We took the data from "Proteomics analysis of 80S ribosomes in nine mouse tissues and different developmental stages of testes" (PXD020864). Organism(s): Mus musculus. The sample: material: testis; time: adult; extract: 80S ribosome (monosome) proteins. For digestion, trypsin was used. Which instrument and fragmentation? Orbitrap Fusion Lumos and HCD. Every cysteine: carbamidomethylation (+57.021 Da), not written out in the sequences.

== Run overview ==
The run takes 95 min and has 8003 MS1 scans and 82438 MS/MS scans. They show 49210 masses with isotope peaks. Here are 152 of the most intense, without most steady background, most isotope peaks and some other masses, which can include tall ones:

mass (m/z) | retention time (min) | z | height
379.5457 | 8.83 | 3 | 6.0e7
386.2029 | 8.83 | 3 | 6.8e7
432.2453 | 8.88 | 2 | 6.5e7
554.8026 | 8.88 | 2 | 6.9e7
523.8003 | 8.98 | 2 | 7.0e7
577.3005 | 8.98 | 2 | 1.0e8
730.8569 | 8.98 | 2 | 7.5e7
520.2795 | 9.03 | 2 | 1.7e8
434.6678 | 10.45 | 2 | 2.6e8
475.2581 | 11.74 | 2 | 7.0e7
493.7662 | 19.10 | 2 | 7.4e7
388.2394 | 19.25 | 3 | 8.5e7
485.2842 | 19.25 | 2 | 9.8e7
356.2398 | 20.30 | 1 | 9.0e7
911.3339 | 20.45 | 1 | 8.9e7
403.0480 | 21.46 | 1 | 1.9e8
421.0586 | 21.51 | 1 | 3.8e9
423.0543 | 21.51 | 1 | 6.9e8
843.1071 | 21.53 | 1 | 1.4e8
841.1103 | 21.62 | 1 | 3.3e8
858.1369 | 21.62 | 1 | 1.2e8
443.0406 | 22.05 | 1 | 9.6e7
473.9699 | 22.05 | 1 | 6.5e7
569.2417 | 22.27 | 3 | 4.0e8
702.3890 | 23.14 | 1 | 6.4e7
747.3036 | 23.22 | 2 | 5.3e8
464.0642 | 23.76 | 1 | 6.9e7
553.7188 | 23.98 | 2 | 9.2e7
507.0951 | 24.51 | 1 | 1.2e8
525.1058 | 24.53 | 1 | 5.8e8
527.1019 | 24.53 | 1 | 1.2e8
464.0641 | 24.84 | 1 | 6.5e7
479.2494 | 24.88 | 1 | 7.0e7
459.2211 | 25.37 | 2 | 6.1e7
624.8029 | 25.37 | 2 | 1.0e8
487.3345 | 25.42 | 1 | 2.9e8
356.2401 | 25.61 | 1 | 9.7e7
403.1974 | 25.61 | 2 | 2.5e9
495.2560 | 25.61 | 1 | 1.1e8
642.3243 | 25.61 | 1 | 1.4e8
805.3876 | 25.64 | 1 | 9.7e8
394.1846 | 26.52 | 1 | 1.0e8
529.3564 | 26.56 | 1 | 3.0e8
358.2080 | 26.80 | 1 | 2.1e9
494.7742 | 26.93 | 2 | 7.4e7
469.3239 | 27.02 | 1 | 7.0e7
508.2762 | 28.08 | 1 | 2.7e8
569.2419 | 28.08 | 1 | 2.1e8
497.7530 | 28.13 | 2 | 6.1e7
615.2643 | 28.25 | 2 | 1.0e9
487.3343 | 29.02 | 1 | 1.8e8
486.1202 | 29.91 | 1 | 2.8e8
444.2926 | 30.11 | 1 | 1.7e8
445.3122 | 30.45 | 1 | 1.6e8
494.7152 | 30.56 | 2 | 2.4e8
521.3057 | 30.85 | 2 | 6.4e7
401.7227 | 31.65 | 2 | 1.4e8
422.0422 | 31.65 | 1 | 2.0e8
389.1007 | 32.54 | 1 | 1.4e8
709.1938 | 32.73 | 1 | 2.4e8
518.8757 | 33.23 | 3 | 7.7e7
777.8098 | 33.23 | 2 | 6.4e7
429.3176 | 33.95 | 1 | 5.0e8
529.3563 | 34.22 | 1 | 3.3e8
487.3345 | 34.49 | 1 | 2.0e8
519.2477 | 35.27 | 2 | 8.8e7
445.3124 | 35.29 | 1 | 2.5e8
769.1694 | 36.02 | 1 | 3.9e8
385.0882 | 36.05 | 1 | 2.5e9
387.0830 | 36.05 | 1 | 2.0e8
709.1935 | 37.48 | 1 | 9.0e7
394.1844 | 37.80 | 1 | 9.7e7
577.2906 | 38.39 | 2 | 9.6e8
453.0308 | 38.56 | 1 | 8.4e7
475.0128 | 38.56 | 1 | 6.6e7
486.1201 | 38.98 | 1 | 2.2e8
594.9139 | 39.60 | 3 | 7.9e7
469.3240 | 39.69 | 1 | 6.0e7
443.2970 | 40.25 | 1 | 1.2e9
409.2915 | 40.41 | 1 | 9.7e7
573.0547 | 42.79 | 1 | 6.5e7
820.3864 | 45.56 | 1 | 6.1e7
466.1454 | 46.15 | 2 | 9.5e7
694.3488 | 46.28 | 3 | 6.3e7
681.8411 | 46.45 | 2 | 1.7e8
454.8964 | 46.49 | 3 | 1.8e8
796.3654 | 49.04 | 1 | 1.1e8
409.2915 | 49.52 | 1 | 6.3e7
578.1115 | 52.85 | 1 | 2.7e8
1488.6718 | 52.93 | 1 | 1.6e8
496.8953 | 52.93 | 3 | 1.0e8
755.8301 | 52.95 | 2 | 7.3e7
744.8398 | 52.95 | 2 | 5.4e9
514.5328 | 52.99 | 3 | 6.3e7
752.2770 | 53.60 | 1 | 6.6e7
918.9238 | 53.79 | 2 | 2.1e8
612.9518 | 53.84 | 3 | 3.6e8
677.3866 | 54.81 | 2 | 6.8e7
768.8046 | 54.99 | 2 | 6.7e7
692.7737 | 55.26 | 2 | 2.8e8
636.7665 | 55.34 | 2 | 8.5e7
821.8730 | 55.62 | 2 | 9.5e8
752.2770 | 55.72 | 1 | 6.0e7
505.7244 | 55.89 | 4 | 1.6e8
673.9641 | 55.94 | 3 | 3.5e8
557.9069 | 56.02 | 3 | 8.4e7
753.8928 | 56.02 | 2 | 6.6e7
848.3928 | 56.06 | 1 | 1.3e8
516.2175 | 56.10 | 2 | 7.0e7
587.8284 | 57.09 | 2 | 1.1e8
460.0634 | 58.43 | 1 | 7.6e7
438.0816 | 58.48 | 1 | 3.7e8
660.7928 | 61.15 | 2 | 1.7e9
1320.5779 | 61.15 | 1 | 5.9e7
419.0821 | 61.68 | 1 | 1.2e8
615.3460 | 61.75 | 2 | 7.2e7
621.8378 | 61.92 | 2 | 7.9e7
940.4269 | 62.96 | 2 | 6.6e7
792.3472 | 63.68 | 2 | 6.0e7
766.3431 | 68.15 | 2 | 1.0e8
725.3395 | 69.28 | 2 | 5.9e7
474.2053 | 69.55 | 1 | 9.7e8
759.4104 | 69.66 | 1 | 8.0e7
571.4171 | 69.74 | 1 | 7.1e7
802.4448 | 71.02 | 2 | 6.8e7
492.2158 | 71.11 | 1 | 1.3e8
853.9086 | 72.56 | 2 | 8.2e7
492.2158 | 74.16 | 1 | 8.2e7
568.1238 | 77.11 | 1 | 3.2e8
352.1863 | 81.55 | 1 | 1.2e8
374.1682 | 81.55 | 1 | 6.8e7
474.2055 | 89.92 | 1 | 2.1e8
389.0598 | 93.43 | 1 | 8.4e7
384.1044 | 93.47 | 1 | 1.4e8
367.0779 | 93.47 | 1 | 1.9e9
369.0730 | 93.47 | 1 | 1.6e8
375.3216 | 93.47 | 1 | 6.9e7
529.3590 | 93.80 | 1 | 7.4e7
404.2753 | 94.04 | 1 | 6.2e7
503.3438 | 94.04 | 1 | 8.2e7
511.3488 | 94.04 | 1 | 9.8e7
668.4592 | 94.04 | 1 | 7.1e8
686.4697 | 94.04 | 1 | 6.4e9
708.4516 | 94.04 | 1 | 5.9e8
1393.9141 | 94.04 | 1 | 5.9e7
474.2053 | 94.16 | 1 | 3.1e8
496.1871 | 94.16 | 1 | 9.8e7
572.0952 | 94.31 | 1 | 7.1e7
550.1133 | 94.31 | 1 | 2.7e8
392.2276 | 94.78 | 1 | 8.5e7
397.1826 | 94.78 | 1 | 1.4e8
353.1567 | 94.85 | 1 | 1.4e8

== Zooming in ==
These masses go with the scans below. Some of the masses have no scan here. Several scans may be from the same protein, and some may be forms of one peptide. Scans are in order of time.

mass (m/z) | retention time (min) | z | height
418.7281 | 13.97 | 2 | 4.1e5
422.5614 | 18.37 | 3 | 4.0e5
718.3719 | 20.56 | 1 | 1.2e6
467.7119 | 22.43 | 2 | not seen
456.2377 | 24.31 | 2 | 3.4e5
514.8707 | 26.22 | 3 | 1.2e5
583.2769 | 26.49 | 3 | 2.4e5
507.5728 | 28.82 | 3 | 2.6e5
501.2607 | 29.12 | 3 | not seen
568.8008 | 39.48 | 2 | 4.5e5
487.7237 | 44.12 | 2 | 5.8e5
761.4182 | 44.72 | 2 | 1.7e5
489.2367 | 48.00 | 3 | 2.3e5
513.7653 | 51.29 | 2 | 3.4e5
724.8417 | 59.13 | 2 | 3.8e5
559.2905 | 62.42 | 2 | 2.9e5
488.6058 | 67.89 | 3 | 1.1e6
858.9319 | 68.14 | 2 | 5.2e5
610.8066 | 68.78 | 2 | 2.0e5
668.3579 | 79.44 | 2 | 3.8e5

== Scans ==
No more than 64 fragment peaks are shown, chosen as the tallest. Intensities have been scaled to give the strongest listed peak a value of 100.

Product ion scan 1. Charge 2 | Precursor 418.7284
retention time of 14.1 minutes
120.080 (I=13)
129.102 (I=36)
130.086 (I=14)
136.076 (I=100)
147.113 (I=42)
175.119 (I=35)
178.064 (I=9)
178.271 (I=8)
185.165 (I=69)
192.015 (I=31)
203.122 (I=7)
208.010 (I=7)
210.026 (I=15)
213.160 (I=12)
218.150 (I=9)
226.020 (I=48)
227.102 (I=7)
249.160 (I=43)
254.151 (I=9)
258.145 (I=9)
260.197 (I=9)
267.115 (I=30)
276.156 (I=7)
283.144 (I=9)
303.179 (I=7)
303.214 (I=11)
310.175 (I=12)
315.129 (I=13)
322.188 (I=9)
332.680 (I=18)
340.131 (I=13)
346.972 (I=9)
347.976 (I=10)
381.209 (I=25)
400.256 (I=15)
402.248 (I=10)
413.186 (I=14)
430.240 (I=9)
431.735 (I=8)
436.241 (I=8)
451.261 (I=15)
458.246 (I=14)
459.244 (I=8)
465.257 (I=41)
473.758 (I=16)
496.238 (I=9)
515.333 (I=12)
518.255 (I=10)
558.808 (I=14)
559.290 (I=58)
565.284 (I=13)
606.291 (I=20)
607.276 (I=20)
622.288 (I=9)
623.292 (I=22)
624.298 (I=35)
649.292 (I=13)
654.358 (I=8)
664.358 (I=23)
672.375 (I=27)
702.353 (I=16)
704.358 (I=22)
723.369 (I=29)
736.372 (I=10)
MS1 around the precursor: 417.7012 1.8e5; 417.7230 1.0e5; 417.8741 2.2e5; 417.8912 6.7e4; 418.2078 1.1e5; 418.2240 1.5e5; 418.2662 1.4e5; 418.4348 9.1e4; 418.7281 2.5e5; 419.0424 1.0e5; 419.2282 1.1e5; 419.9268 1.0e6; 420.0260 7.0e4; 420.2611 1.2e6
Peptide call: IVQDAYK
Confidence: confident
Fragment ions:
  136.076 Imm-Y
  185.165 a2
  147.113 y1
  129.102 y1-H2O
  624.298 y5
  723.369 y6
  381.209 y3
  606.291 y5-H2O
  607.276 y5-NH3
  130.086 y1-NH3
  315.129 internal-QDA
  213.160 b2
  310.175 y2
  496.238 y4

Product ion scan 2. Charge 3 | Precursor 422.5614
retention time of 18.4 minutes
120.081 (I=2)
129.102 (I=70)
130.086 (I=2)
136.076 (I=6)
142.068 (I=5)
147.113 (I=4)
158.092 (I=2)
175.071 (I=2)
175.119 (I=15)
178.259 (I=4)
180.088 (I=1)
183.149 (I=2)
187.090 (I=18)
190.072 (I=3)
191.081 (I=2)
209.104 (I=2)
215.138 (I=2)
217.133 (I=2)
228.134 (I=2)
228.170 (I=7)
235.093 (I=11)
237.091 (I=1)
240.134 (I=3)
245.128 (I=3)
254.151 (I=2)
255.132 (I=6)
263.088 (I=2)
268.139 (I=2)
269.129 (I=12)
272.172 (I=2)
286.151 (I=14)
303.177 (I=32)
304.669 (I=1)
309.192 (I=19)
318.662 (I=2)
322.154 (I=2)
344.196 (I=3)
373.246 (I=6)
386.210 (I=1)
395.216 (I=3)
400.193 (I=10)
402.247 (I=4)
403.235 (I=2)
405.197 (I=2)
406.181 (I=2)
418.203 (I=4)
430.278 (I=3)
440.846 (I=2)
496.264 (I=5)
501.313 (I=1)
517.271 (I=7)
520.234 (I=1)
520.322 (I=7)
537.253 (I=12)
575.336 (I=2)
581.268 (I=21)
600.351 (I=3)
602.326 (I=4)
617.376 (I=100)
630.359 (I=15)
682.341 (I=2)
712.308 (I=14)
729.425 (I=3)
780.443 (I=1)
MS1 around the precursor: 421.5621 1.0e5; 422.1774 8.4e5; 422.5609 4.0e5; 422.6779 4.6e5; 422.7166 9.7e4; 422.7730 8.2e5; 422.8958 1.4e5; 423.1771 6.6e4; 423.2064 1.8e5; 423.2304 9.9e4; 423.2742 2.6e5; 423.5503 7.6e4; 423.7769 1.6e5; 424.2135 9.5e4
Peptide call: RGADHVLNLDR
Confidence: confident
Fragment ions:
  630.359 y5
  175.119 y1
  269.129 b5(2+)
  537.253 b5
  400.193 b4
  517.271 y4
  729.425 y6
  268.139 b3-NH3
  318.662 b6(2+)
  403.235 y3
  158.092 y1-NH3
  520.234 b5-NH3
  386.210 y3-NH3

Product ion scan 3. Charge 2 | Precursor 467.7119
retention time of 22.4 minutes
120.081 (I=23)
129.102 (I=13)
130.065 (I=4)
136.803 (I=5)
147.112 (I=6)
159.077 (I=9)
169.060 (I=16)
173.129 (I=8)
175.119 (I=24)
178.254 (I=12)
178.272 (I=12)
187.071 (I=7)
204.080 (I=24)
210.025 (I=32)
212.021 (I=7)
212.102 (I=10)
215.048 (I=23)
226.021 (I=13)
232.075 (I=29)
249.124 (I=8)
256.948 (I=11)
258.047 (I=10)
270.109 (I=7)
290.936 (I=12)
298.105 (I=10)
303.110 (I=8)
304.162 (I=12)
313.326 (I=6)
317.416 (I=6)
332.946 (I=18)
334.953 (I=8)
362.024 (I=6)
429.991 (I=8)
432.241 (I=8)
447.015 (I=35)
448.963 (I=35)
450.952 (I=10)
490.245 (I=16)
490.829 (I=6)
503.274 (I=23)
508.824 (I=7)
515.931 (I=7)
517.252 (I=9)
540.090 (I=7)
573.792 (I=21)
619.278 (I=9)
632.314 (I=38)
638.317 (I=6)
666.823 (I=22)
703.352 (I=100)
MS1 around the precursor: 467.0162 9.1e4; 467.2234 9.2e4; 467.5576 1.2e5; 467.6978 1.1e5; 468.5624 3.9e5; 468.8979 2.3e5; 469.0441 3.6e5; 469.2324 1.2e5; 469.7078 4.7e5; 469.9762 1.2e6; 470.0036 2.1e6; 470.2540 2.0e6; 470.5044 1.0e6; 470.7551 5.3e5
Peptide call: ACAEAWAR
Confidence: confident
Fragment ions:
  703.352 y6
  632.314 y5
  232.075 b2
  204.080 a2
  175.119 y1
  503.274 y4
  303.110 b3

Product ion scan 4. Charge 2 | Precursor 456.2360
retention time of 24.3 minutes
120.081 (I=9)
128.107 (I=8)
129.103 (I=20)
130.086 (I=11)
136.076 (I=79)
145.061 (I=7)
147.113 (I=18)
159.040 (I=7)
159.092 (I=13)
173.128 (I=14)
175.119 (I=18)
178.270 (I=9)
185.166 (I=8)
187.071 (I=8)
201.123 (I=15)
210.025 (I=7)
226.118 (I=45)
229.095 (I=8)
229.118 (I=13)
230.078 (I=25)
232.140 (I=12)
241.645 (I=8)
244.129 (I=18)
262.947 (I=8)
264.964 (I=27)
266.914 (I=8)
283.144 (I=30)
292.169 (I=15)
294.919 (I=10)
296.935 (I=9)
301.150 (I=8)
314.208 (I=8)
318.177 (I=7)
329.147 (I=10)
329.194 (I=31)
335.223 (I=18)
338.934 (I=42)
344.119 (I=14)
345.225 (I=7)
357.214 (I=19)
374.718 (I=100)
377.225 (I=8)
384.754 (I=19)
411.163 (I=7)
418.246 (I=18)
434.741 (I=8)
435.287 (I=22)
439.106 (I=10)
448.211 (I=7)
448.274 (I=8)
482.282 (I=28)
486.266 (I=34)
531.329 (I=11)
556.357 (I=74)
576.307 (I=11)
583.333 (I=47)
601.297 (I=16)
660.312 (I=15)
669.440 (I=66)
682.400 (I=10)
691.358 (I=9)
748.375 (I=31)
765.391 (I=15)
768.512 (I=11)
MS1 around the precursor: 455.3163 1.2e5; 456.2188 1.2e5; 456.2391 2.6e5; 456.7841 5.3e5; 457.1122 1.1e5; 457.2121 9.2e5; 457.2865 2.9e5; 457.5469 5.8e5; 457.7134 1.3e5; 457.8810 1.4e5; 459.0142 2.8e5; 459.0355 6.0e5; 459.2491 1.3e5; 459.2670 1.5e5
Peptide call: (+43.01)-DAVTHIGR
Confidence: fairly confident
Fragment ions:
  583.333 y5
  482.282 y4
  230.078 b2
  175.119 y1
  292.169 y5(2+)
  232.140 y2
  682.400 y6
  329.147 b3
  301.150 a3
  377.225 y7(2+)
  241.645 y4(2+)
  159.040 b1
  345.225 y3

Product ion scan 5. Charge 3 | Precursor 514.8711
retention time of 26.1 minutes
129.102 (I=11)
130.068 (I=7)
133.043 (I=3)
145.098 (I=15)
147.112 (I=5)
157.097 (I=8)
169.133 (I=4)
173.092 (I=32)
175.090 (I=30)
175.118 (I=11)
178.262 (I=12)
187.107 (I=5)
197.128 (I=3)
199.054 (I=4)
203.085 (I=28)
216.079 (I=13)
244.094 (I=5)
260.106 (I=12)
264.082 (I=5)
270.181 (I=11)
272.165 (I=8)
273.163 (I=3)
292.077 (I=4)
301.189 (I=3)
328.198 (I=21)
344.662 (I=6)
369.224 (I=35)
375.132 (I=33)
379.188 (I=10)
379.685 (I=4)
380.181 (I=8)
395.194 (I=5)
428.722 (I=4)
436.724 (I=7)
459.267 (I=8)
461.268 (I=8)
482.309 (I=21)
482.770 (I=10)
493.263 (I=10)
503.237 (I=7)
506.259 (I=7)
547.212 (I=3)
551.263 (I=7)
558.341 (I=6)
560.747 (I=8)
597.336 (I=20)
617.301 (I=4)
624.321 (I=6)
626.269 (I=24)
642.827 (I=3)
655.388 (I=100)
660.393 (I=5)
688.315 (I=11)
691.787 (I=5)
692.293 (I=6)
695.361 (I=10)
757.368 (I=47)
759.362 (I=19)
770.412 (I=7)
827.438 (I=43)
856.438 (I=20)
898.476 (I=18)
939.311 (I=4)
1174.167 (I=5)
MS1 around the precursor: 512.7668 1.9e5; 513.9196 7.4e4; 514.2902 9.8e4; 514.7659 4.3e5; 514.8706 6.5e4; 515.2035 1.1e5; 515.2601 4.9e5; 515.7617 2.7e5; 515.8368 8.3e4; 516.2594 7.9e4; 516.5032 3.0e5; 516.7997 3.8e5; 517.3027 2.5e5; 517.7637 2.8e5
Peptide call: CMMDTDDEVRDR
Confidence: fairly confident
Fragment ions:
  626.269 y10(2+)
  175.118 y1
  560.747 y9(2+)
  503.237 y8(2+)
  692.293 y11(2+) iso1
  395.194 y6(2+)
  691.787 y11(2+)
  264.082 a2
  292.077 b2
  273.163 y4(2+)
  133.043 a1
Likely also present: MAGDPVANVR (2+), giving b2 203.085, b3 260.106, b4 375.132, y4 459.267, y6 655.388, y7 770.412, y8 827.438, y9 898.476

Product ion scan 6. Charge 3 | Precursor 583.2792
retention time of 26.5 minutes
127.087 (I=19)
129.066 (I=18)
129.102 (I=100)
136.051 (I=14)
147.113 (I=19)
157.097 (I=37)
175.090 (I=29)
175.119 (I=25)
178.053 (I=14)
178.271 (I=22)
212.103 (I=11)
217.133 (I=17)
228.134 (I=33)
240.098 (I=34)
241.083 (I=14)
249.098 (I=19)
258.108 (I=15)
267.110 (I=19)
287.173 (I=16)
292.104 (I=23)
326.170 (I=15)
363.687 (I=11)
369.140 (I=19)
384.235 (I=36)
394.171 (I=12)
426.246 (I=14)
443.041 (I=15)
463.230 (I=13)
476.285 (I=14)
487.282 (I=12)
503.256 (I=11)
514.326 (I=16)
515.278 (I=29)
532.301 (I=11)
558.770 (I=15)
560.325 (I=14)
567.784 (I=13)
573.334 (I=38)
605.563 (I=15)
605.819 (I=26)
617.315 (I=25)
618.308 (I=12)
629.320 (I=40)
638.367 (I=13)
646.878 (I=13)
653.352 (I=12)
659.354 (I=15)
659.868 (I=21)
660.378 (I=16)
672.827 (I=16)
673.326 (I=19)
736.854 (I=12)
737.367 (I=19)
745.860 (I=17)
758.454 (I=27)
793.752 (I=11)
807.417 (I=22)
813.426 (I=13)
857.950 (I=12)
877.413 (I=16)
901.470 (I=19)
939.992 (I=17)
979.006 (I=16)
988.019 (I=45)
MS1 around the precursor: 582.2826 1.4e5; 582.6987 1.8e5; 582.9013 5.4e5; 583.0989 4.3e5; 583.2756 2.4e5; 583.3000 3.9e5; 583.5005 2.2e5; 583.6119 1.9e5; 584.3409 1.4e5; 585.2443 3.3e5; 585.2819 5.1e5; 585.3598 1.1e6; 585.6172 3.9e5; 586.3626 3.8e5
Peptide call: EQEQVEKCEQELAK
Confidence: fairly confident
Fragment ions:
  129.102 y1-H2O
  240.098 b2-H2O
  617.315 y10(2+)
  673.326 y11-NH3(2+) iso1
  147.113 y1
  369.140 b3-H2O
  745.860 y12(2+)
  672.827 y11-NH3(2+)
  877.413 y7
  258.108 b2
  558.770 y9-H2O(2+)
  241.083 b2-NH3
  567.784 y9(2+)
  736.854 y12-H2O(2+)
  503.256 y8(2+)

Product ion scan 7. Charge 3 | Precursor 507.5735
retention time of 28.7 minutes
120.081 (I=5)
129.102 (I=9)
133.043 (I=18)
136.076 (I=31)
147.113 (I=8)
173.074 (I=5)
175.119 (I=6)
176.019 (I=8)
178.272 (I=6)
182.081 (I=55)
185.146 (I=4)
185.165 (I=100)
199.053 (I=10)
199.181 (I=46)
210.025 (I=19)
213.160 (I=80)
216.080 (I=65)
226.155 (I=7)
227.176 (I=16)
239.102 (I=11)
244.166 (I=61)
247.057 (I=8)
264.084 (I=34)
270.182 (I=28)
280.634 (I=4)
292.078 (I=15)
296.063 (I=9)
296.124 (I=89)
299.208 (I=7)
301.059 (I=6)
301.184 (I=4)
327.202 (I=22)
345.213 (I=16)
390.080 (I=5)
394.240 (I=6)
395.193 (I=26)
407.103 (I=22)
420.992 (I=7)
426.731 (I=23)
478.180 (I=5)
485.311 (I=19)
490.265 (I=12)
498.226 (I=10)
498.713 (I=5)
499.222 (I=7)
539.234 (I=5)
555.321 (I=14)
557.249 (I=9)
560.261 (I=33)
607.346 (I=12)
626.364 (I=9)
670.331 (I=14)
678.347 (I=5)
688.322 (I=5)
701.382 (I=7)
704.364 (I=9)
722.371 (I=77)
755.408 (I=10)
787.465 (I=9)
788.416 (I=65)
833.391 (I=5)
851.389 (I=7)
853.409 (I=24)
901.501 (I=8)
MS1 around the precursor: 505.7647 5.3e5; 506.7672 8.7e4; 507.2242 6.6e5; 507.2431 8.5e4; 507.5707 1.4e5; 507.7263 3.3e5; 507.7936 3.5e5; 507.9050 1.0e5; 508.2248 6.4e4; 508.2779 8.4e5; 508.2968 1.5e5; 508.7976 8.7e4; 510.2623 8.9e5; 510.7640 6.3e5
Peptide call: HQGSFIYQPCQR
Confidence: fairly confident
Fragment ions:
  560.261 y4
  136.076 Imm-Y
  133.043 Imm-C(cam)
  670.331 b6
  557.249 b5
  851.389 y6
  175.119 y1
  833.391 b7
  120.081 Imm-F
  539.234 b5-H2O
  688.322 y5
  280.634 y4(2+)
Likely also present: CMDVYTPK (2+), giving y1 147.113, y2 244.166, b2 292.078, y3 345.213, b3 407.103, y5 607.346, y6 722.371, y7 853.409

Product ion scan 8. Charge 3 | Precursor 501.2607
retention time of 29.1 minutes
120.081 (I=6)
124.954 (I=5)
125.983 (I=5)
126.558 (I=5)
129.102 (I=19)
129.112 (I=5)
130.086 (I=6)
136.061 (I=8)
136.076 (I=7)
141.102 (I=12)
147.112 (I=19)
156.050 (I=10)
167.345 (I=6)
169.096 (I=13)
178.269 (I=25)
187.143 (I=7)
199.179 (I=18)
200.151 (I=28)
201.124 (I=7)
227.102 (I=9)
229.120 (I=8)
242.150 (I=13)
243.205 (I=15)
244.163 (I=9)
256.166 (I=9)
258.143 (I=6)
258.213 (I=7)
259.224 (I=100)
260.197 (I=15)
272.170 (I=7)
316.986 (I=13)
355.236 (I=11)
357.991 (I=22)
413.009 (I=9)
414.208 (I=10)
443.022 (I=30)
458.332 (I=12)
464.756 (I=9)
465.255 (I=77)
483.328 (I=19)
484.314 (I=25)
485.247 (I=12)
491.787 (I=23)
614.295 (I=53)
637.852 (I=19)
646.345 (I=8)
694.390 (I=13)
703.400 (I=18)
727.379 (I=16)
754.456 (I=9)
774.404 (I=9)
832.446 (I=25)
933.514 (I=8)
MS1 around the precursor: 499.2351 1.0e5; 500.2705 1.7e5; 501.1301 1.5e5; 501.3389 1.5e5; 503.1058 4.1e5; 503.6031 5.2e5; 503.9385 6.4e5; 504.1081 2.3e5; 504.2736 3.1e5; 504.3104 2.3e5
Peptide call: RQEAELQELEQK picked at isotope +1
Confidence: confident
Fragment ions:
  614.295 b5
  129.102 y1-H2O
  147.112 y1
  727.379 b6
  485.247 b4
  414.208 b3
  774.404 y6
  646.345 y5
  258.143 y2-NH3
  130.086 y1-NH3
  129.112 a1

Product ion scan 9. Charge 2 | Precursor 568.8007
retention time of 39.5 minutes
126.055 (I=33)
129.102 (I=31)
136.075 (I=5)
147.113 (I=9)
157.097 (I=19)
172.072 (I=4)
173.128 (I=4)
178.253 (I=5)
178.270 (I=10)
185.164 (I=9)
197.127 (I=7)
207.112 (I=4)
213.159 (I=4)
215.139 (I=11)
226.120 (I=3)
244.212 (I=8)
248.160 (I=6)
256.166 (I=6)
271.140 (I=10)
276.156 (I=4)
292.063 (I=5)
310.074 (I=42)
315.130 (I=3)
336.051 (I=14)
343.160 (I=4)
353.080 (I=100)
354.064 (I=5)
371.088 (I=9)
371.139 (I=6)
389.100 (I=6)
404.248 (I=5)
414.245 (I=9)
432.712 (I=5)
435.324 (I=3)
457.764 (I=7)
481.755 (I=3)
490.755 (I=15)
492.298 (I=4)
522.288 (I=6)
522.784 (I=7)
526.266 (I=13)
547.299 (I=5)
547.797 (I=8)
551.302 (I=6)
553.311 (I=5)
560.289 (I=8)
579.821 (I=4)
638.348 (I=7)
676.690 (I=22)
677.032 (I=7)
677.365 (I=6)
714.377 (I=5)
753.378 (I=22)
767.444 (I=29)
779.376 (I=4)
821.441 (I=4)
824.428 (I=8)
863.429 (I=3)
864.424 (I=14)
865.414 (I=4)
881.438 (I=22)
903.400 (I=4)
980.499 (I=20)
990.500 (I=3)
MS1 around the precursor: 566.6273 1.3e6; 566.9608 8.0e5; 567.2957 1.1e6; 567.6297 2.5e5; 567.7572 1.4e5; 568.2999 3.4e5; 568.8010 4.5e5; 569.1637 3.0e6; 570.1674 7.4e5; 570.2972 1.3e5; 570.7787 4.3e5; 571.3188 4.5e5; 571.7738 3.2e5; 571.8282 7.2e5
Peptide call: (+43.01)-IVQDAYKEK
Confidence: leaning
Fragment ions:
  129.102 a1
  881.438 y7
  753.378 y6
  980.499 y8
  157.097 b1
  490.755 y8(2+)
  147.113 y1
  560.289 parent-NH3(2+)
  638.348 y5
  256.166 b2
  136.075 Imm-Y
  404.248 y3
  432.712 y7-NH3(2+)
  343.160 internal-VQD
  276.156 y2
  315.130 internal-QDA
  481.755 y8-H2O(2+)
  863.429 y7-H2O
  990.500 b8

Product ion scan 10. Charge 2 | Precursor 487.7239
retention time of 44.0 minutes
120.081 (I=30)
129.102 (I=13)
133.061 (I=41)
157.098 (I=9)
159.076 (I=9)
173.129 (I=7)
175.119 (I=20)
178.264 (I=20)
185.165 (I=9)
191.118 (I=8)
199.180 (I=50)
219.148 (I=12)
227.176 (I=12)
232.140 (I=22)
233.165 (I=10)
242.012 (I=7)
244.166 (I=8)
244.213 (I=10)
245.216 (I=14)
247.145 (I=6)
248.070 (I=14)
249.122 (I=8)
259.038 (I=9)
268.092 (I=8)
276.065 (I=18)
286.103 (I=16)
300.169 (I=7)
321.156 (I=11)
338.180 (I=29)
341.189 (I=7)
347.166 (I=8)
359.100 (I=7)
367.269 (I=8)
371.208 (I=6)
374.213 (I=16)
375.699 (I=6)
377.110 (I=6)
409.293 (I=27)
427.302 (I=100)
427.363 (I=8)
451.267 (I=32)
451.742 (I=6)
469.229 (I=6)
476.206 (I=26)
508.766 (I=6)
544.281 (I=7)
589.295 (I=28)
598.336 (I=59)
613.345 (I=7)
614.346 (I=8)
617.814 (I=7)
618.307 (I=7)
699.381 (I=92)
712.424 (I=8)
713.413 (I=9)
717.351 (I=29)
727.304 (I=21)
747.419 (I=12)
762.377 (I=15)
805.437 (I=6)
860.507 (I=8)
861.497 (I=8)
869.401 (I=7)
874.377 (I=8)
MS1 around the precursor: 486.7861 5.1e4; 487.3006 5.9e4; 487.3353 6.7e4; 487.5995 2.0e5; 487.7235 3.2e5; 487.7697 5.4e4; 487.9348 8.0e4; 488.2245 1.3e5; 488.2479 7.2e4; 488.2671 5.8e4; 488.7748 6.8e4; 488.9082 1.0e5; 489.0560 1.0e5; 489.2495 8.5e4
Peptide call: DCTFIYR
Confidence: confident
Fragment ions:
  699.381 y5
  598.336 y4
  451.267 y3
  120.081 Imm-F
  338.180 y2
  175.119 y1
  276.065 b2
  248.070 a2
  321.156 y2-NH3
  341.189 y5-H2O(2+)
  359.100 b3-H2O
  377.110 b3

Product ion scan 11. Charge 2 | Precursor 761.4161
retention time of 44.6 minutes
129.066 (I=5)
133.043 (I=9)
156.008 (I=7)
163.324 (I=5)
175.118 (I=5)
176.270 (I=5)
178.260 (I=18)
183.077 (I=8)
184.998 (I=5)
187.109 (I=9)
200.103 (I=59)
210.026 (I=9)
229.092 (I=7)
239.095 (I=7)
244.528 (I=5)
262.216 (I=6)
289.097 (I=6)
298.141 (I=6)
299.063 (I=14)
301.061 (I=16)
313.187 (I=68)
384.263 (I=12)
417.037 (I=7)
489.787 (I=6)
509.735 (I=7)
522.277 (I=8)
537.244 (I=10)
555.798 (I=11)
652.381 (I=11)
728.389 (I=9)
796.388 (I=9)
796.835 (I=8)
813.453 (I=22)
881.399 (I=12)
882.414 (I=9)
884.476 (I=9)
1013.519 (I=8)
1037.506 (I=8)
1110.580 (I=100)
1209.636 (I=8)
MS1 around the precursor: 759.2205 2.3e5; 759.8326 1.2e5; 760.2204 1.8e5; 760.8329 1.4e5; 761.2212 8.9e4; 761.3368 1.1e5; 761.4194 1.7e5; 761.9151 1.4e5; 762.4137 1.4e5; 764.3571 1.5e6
Peptide call: AQLVPEAPGGVTSPAK
Confidence: fairly confident
Fragment ions:
  1110.580 y12
  313.187 b3
  200.103 b2
  813.453 y9
  555.798 y12(2+)
  884.476 y10
  1013.519 y11
  1209.636 y13
  183.077 b2-NH3
  298.141 internal-PEA

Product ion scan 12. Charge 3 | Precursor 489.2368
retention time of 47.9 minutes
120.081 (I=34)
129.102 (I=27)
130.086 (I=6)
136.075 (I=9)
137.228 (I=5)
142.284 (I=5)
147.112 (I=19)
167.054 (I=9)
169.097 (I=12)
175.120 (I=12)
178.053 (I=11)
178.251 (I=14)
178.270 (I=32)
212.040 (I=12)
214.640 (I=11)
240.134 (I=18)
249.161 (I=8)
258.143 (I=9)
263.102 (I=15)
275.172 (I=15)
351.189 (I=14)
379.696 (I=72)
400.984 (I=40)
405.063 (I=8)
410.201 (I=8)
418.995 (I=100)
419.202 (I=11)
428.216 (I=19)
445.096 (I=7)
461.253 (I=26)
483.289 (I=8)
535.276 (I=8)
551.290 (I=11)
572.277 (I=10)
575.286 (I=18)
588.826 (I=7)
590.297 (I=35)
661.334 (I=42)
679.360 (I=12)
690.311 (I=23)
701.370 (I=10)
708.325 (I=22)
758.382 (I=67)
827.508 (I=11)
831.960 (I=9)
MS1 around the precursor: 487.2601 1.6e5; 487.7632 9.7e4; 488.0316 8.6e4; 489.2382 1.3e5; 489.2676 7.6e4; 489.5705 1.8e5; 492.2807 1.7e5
Peptide call: EKTSFDPAEWGAK
Confidence: confident
Fragment ions:
  379.696 y7(2+)
  758.382 y7
  661.334 y6
  590.297 y5
  120.081 Imm-F
  129.102 y1-H2O
  461.253 y4
  690.311 b6-H2O
  708.325 b6
  428.216 b4-H2O
  147.112 y1
  240.134 b2-H2O
  575.286 b5-H2O
  275.172 y3
  263.102 internal-FD
  169.097 internal-PA
  572.277 y5-H2O
  258.143 b2
  130.086 y1-NH3

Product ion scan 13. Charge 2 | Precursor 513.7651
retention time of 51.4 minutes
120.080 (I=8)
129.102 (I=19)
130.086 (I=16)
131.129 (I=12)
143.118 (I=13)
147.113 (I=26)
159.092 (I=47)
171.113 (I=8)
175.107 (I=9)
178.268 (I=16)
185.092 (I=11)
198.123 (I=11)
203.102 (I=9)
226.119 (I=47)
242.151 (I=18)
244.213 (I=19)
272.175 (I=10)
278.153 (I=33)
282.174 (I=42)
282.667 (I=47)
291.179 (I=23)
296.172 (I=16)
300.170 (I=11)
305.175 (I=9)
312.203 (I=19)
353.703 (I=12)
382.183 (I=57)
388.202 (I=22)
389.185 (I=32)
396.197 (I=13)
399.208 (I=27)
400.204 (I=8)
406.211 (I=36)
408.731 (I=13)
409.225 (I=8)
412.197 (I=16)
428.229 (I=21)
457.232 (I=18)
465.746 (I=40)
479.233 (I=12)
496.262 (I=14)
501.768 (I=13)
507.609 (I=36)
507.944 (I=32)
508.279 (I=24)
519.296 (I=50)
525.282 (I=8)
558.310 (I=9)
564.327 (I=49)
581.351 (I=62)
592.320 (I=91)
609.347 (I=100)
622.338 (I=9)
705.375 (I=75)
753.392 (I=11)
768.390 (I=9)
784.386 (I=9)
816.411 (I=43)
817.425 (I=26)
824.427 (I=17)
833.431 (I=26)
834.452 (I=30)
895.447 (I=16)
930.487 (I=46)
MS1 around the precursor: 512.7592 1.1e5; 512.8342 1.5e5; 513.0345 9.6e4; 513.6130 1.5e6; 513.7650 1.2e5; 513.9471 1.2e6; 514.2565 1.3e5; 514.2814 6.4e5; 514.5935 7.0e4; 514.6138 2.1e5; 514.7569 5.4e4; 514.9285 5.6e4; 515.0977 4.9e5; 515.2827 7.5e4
Peptide call: TTAFSVWSK
Confidence: fairly confident
Fragment ions:
  519.296 y4
  159.092 Imm-W
  147.113 y1
  129.102 y1-H2O
  824.427 y7
  130.086 y1-NH3
  185.092 b2-H2O
  753.392 y6
  175.107 a2
  203.102 b2
  120.080 Imm-F
Likely also present: QNRPIPQWIQMK (3+), giving y2 278.153, b3 399.208, y3 406.211, b4 496.262, b5 609.347, y5 705.375, y6 833.431, b7 834.452, y7 930.487

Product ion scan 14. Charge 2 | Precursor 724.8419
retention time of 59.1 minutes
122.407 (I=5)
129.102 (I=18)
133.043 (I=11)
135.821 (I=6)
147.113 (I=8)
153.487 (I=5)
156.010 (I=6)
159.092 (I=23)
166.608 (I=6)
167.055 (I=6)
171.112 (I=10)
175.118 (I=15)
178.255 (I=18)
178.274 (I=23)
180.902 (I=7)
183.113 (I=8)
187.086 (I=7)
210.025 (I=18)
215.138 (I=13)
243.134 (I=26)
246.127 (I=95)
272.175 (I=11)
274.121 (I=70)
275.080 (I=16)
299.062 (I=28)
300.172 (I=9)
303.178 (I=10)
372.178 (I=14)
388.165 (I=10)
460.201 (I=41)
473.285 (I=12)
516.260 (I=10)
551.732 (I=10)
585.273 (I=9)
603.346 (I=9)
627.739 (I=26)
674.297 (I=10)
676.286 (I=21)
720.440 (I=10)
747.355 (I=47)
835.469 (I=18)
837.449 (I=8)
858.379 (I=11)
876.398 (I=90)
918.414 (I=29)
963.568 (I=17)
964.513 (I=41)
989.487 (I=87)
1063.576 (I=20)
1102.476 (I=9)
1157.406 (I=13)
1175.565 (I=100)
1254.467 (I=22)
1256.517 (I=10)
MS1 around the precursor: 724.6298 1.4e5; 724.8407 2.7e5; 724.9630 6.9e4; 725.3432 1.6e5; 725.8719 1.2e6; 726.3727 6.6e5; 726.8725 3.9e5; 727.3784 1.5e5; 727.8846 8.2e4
Peptide call: CLWLECNGIQR
Confidence: confident
Fragment ions:
  1175.565 y9
  246.127 a2
  876.398 y7
  989.487 y8
  274.121 b2
  747.355 y6
  460.201 b3
  243.134 internal-LE
  159.092 Imm-W
  275.080 internal-CN
  175.118 y1
  215.138 internal-LE-CO
  473.285 y4
  858.379 y7-H2O
  133.043 a1
  272.175 internal-LW-CO
  171.112 internal-GI
  303.178 y2
  300.172 internal-LW

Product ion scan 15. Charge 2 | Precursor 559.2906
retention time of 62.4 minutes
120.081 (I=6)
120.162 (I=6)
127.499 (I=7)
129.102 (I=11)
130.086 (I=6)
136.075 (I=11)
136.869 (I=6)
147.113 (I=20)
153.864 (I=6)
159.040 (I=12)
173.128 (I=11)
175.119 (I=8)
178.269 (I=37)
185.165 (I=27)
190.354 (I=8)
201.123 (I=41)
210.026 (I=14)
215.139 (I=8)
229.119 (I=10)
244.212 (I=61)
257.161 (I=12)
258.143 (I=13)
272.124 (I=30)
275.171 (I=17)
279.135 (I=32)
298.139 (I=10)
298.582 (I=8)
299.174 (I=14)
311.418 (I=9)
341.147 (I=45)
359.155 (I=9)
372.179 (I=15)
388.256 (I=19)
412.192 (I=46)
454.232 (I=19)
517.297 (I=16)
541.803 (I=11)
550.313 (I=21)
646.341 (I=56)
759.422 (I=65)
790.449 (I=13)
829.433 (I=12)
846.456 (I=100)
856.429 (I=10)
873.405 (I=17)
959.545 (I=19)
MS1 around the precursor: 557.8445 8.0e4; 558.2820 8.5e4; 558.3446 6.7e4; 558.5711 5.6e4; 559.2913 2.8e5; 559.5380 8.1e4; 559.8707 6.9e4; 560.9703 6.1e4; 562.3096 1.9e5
Peptide call: (+43.01)-DLSLEEIQK
Confidence: fairly confident
Fragment ions:
  846.456 y7
  759.422 y6
  646.341 y5
  341.147 b3-H2O
  201.123 internal-LS
  272.124 b2
  147.113 y1
  388.256 y3
  454.232 b4-H2O
  959.545 y8
  275.171 y2
  517.297 y4
  372.179 internal-LEE
  258.143 y2-NH3
  257.161 y2-H2O
  159.040 b1
  829.433 y7-NH3
  129.102 y1-H2O
  173.128 internal-LS-CO
  359.155 b3
  130.086 y1-NH3

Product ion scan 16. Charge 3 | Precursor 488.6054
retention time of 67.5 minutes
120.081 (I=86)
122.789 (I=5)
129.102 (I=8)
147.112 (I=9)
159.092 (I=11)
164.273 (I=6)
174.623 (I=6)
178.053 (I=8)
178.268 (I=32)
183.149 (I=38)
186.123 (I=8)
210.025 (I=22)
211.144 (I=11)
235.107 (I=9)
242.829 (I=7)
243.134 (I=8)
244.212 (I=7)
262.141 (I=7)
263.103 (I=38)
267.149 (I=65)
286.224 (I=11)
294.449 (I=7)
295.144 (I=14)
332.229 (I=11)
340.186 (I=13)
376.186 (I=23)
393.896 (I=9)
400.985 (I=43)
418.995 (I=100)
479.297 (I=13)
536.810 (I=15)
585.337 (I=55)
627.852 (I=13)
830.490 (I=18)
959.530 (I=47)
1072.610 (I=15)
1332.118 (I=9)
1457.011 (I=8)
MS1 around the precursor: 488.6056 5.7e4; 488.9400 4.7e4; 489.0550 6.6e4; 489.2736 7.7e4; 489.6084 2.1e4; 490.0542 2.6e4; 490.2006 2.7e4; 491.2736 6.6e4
Peptide call: FFPLEAWQIGKK
Confidence: confident
Fragment ions:
  120.081 Imm-F
  267.149 a2
  585.337 y10(2+)
  959.530 y8
  183.149 internal-PL-CO
  830.490 y7
  536.810 y9(2+)
  1072.610 y9
  295.144 b2
  340.186 internal-PLE
  211.144 internal-PL
  332.229 y3
  159.092 Imm-W
  147.112 y1
  129.102 y1-H2O
  186.123 internal-GK
  243.134 internal-LE

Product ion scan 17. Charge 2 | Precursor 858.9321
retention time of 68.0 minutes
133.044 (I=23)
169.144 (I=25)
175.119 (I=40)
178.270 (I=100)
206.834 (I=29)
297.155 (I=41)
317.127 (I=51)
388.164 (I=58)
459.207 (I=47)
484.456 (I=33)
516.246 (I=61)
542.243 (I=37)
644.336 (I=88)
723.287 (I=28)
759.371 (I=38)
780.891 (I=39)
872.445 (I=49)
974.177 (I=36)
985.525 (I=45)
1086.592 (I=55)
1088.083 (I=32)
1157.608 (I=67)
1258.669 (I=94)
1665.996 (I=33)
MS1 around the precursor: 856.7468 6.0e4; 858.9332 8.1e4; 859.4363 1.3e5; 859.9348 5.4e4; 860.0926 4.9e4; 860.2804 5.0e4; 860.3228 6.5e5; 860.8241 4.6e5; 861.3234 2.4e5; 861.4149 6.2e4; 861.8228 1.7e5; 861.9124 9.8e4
Peptide call: (+43.01)-LCAATATILDKPEDR
Confidence: fairly confident
Fragment ions:
  1258.669 y11
  644.336 y5
  1157.608 y10
  516.246 y4
  388.164 b3
  1086.592 y9
  317.127 b2
  872.445 y7
  459.207 b4
  985.525 y8
  175.119 y1
  780.891 y14(2+)
  759.371 y6
  542.243 b5-H2O
  133.044 Imm-C(cam)

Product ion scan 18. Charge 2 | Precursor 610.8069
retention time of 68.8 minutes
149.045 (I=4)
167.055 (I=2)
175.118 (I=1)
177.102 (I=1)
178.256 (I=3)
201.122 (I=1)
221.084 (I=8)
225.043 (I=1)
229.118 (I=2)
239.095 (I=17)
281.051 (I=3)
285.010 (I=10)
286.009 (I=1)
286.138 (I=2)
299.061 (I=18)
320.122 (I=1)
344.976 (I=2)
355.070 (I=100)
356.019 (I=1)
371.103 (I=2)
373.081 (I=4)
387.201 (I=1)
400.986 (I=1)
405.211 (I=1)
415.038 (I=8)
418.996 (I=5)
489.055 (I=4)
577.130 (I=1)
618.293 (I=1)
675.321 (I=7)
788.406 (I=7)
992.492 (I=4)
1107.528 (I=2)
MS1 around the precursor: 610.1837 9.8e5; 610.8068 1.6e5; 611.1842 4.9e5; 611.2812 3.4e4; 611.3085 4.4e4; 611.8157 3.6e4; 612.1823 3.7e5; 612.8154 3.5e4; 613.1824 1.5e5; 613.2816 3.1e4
Peptide call: LDGFLGQWER
Confidence: fairly confident
Fragment ions:
  788.406 y6
  675.321 y5
  992.492 y8
  286.138 b3
  1107.528 y9
  229.118 b2
  175.118 y1
  618.293 y4
  201.122 a2

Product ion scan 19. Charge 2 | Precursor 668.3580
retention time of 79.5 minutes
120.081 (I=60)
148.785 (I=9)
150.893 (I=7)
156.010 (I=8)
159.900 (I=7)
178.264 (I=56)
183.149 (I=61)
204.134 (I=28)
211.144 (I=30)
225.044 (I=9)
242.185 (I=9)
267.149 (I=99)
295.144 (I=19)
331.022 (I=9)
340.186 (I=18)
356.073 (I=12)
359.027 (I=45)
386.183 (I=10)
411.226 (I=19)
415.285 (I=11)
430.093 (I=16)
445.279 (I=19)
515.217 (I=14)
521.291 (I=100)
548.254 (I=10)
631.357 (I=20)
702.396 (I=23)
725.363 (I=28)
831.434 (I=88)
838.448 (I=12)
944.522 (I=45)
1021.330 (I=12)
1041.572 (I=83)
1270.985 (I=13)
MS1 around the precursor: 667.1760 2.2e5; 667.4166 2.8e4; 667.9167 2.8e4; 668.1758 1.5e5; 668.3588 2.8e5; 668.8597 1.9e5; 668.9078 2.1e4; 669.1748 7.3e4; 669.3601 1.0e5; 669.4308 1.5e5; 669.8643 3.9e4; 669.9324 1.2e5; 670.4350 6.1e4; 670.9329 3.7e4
Compared with scan 16, the neutral mass is about 128.09 Da lighter. Shared peaks include that scan's b2. Moved by the same mass, divided by the ion's charge: scan 16's y3 to 204.134 (y2 here), y7 to 702.396 (y6 here), y8 to 831.434 (y7 here), y9 to 944.522 (y8 here), y10(2+) to 521.291 (y9(2+) here).
Peptide call: FFPLEAWQIGK
Confidence: confident
Fragment ions:
  521.291 y9(2+)
  267.149 a2
  831.434 y7
  1041.572 y9
  183.149 internal-PL-CO
  120.081 Imm-F
  944.522 y8
  211.144 internal-PL
  725.363 internal-PLEAWQ
  204.134 y2
  702.396 y6
  631.357 y5
  411.226 internal-PLEA
  445.279 y4
  295.144 b2
  340.186 internal-PLE
  386.183 internal-AWQ

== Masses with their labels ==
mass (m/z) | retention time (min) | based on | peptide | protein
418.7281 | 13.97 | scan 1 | IVQDAYK | Me1
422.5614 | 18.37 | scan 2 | RGADHVLNLDR | Tsks
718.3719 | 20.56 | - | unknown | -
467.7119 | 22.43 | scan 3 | ACAEAWAR | Dnaaf1
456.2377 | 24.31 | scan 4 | (+43.01)-DAVTHIGR | Eif4e
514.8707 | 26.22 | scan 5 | CMMDTDDEVRDR | Copg2
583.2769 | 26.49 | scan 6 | EQEQVEKCEQELAK | Spa17
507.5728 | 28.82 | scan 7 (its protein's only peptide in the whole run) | HQGSFIYQPCQR | Tp53inp2 (rests on one peptide)
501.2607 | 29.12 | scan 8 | RQEAELQELEQK picked at isotope +1 | Tsks
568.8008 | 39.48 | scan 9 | (+43.01)-IVQDAYKEK (uncertain) | Me1, if the peptide is right
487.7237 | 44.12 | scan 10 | DCTFIYR | Gml2
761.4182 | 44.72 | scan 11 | AQLVPEAPGGVTSPAK | Tsks
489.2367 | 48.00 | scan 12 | EKTSFDPAEWGAK | Spa17
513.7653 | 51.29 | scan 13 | TTAFSVWSK | Elapor1
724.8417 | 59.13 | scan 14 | CLWLECNGIQR | Dnaaf1
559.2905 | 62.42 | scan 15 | (+43.01)-DLSLEEIQK | Stmn1 (or a close relative)
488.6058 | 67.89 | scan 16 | FFPLEAWQIGKK | Ddt
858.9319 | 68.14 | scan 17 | (+43.01)-LCAATATILDKPEDR | Ddt
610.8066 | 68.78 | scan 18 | LDGFLGQWER | Tsks
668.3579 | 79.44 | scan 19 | FFPLEAWQIGK | Ddt

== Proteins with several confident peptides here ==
- Scans 2, 8, 11 and 18: 4 peptides of Testis-specific serine kinase substrate (Tsks, O54887). These scans cover residues 29-44, 245-256, 355-364 and 426-436 of its 585 residues.
- Scans 3 and 14: 2 peptides of Dynein axonemal assembly factor 1 (Dnaaf1, Q9D2H9). These scans cover residues 127-137 and 283-290 of its 634 residues.
- Scans 6 and 12: 2 peptides of Sperm surface protein Sp17 (Spa17, Q62252). These scans cover residues 51-63 and 76-89 of its 149 residues.
- Scans 16, 17 and 19: 3 peptides of D-dopachrome decarboxylase (Ddt, O35215). These scans cover residues 23-37 and 100-111 of its 118 residues.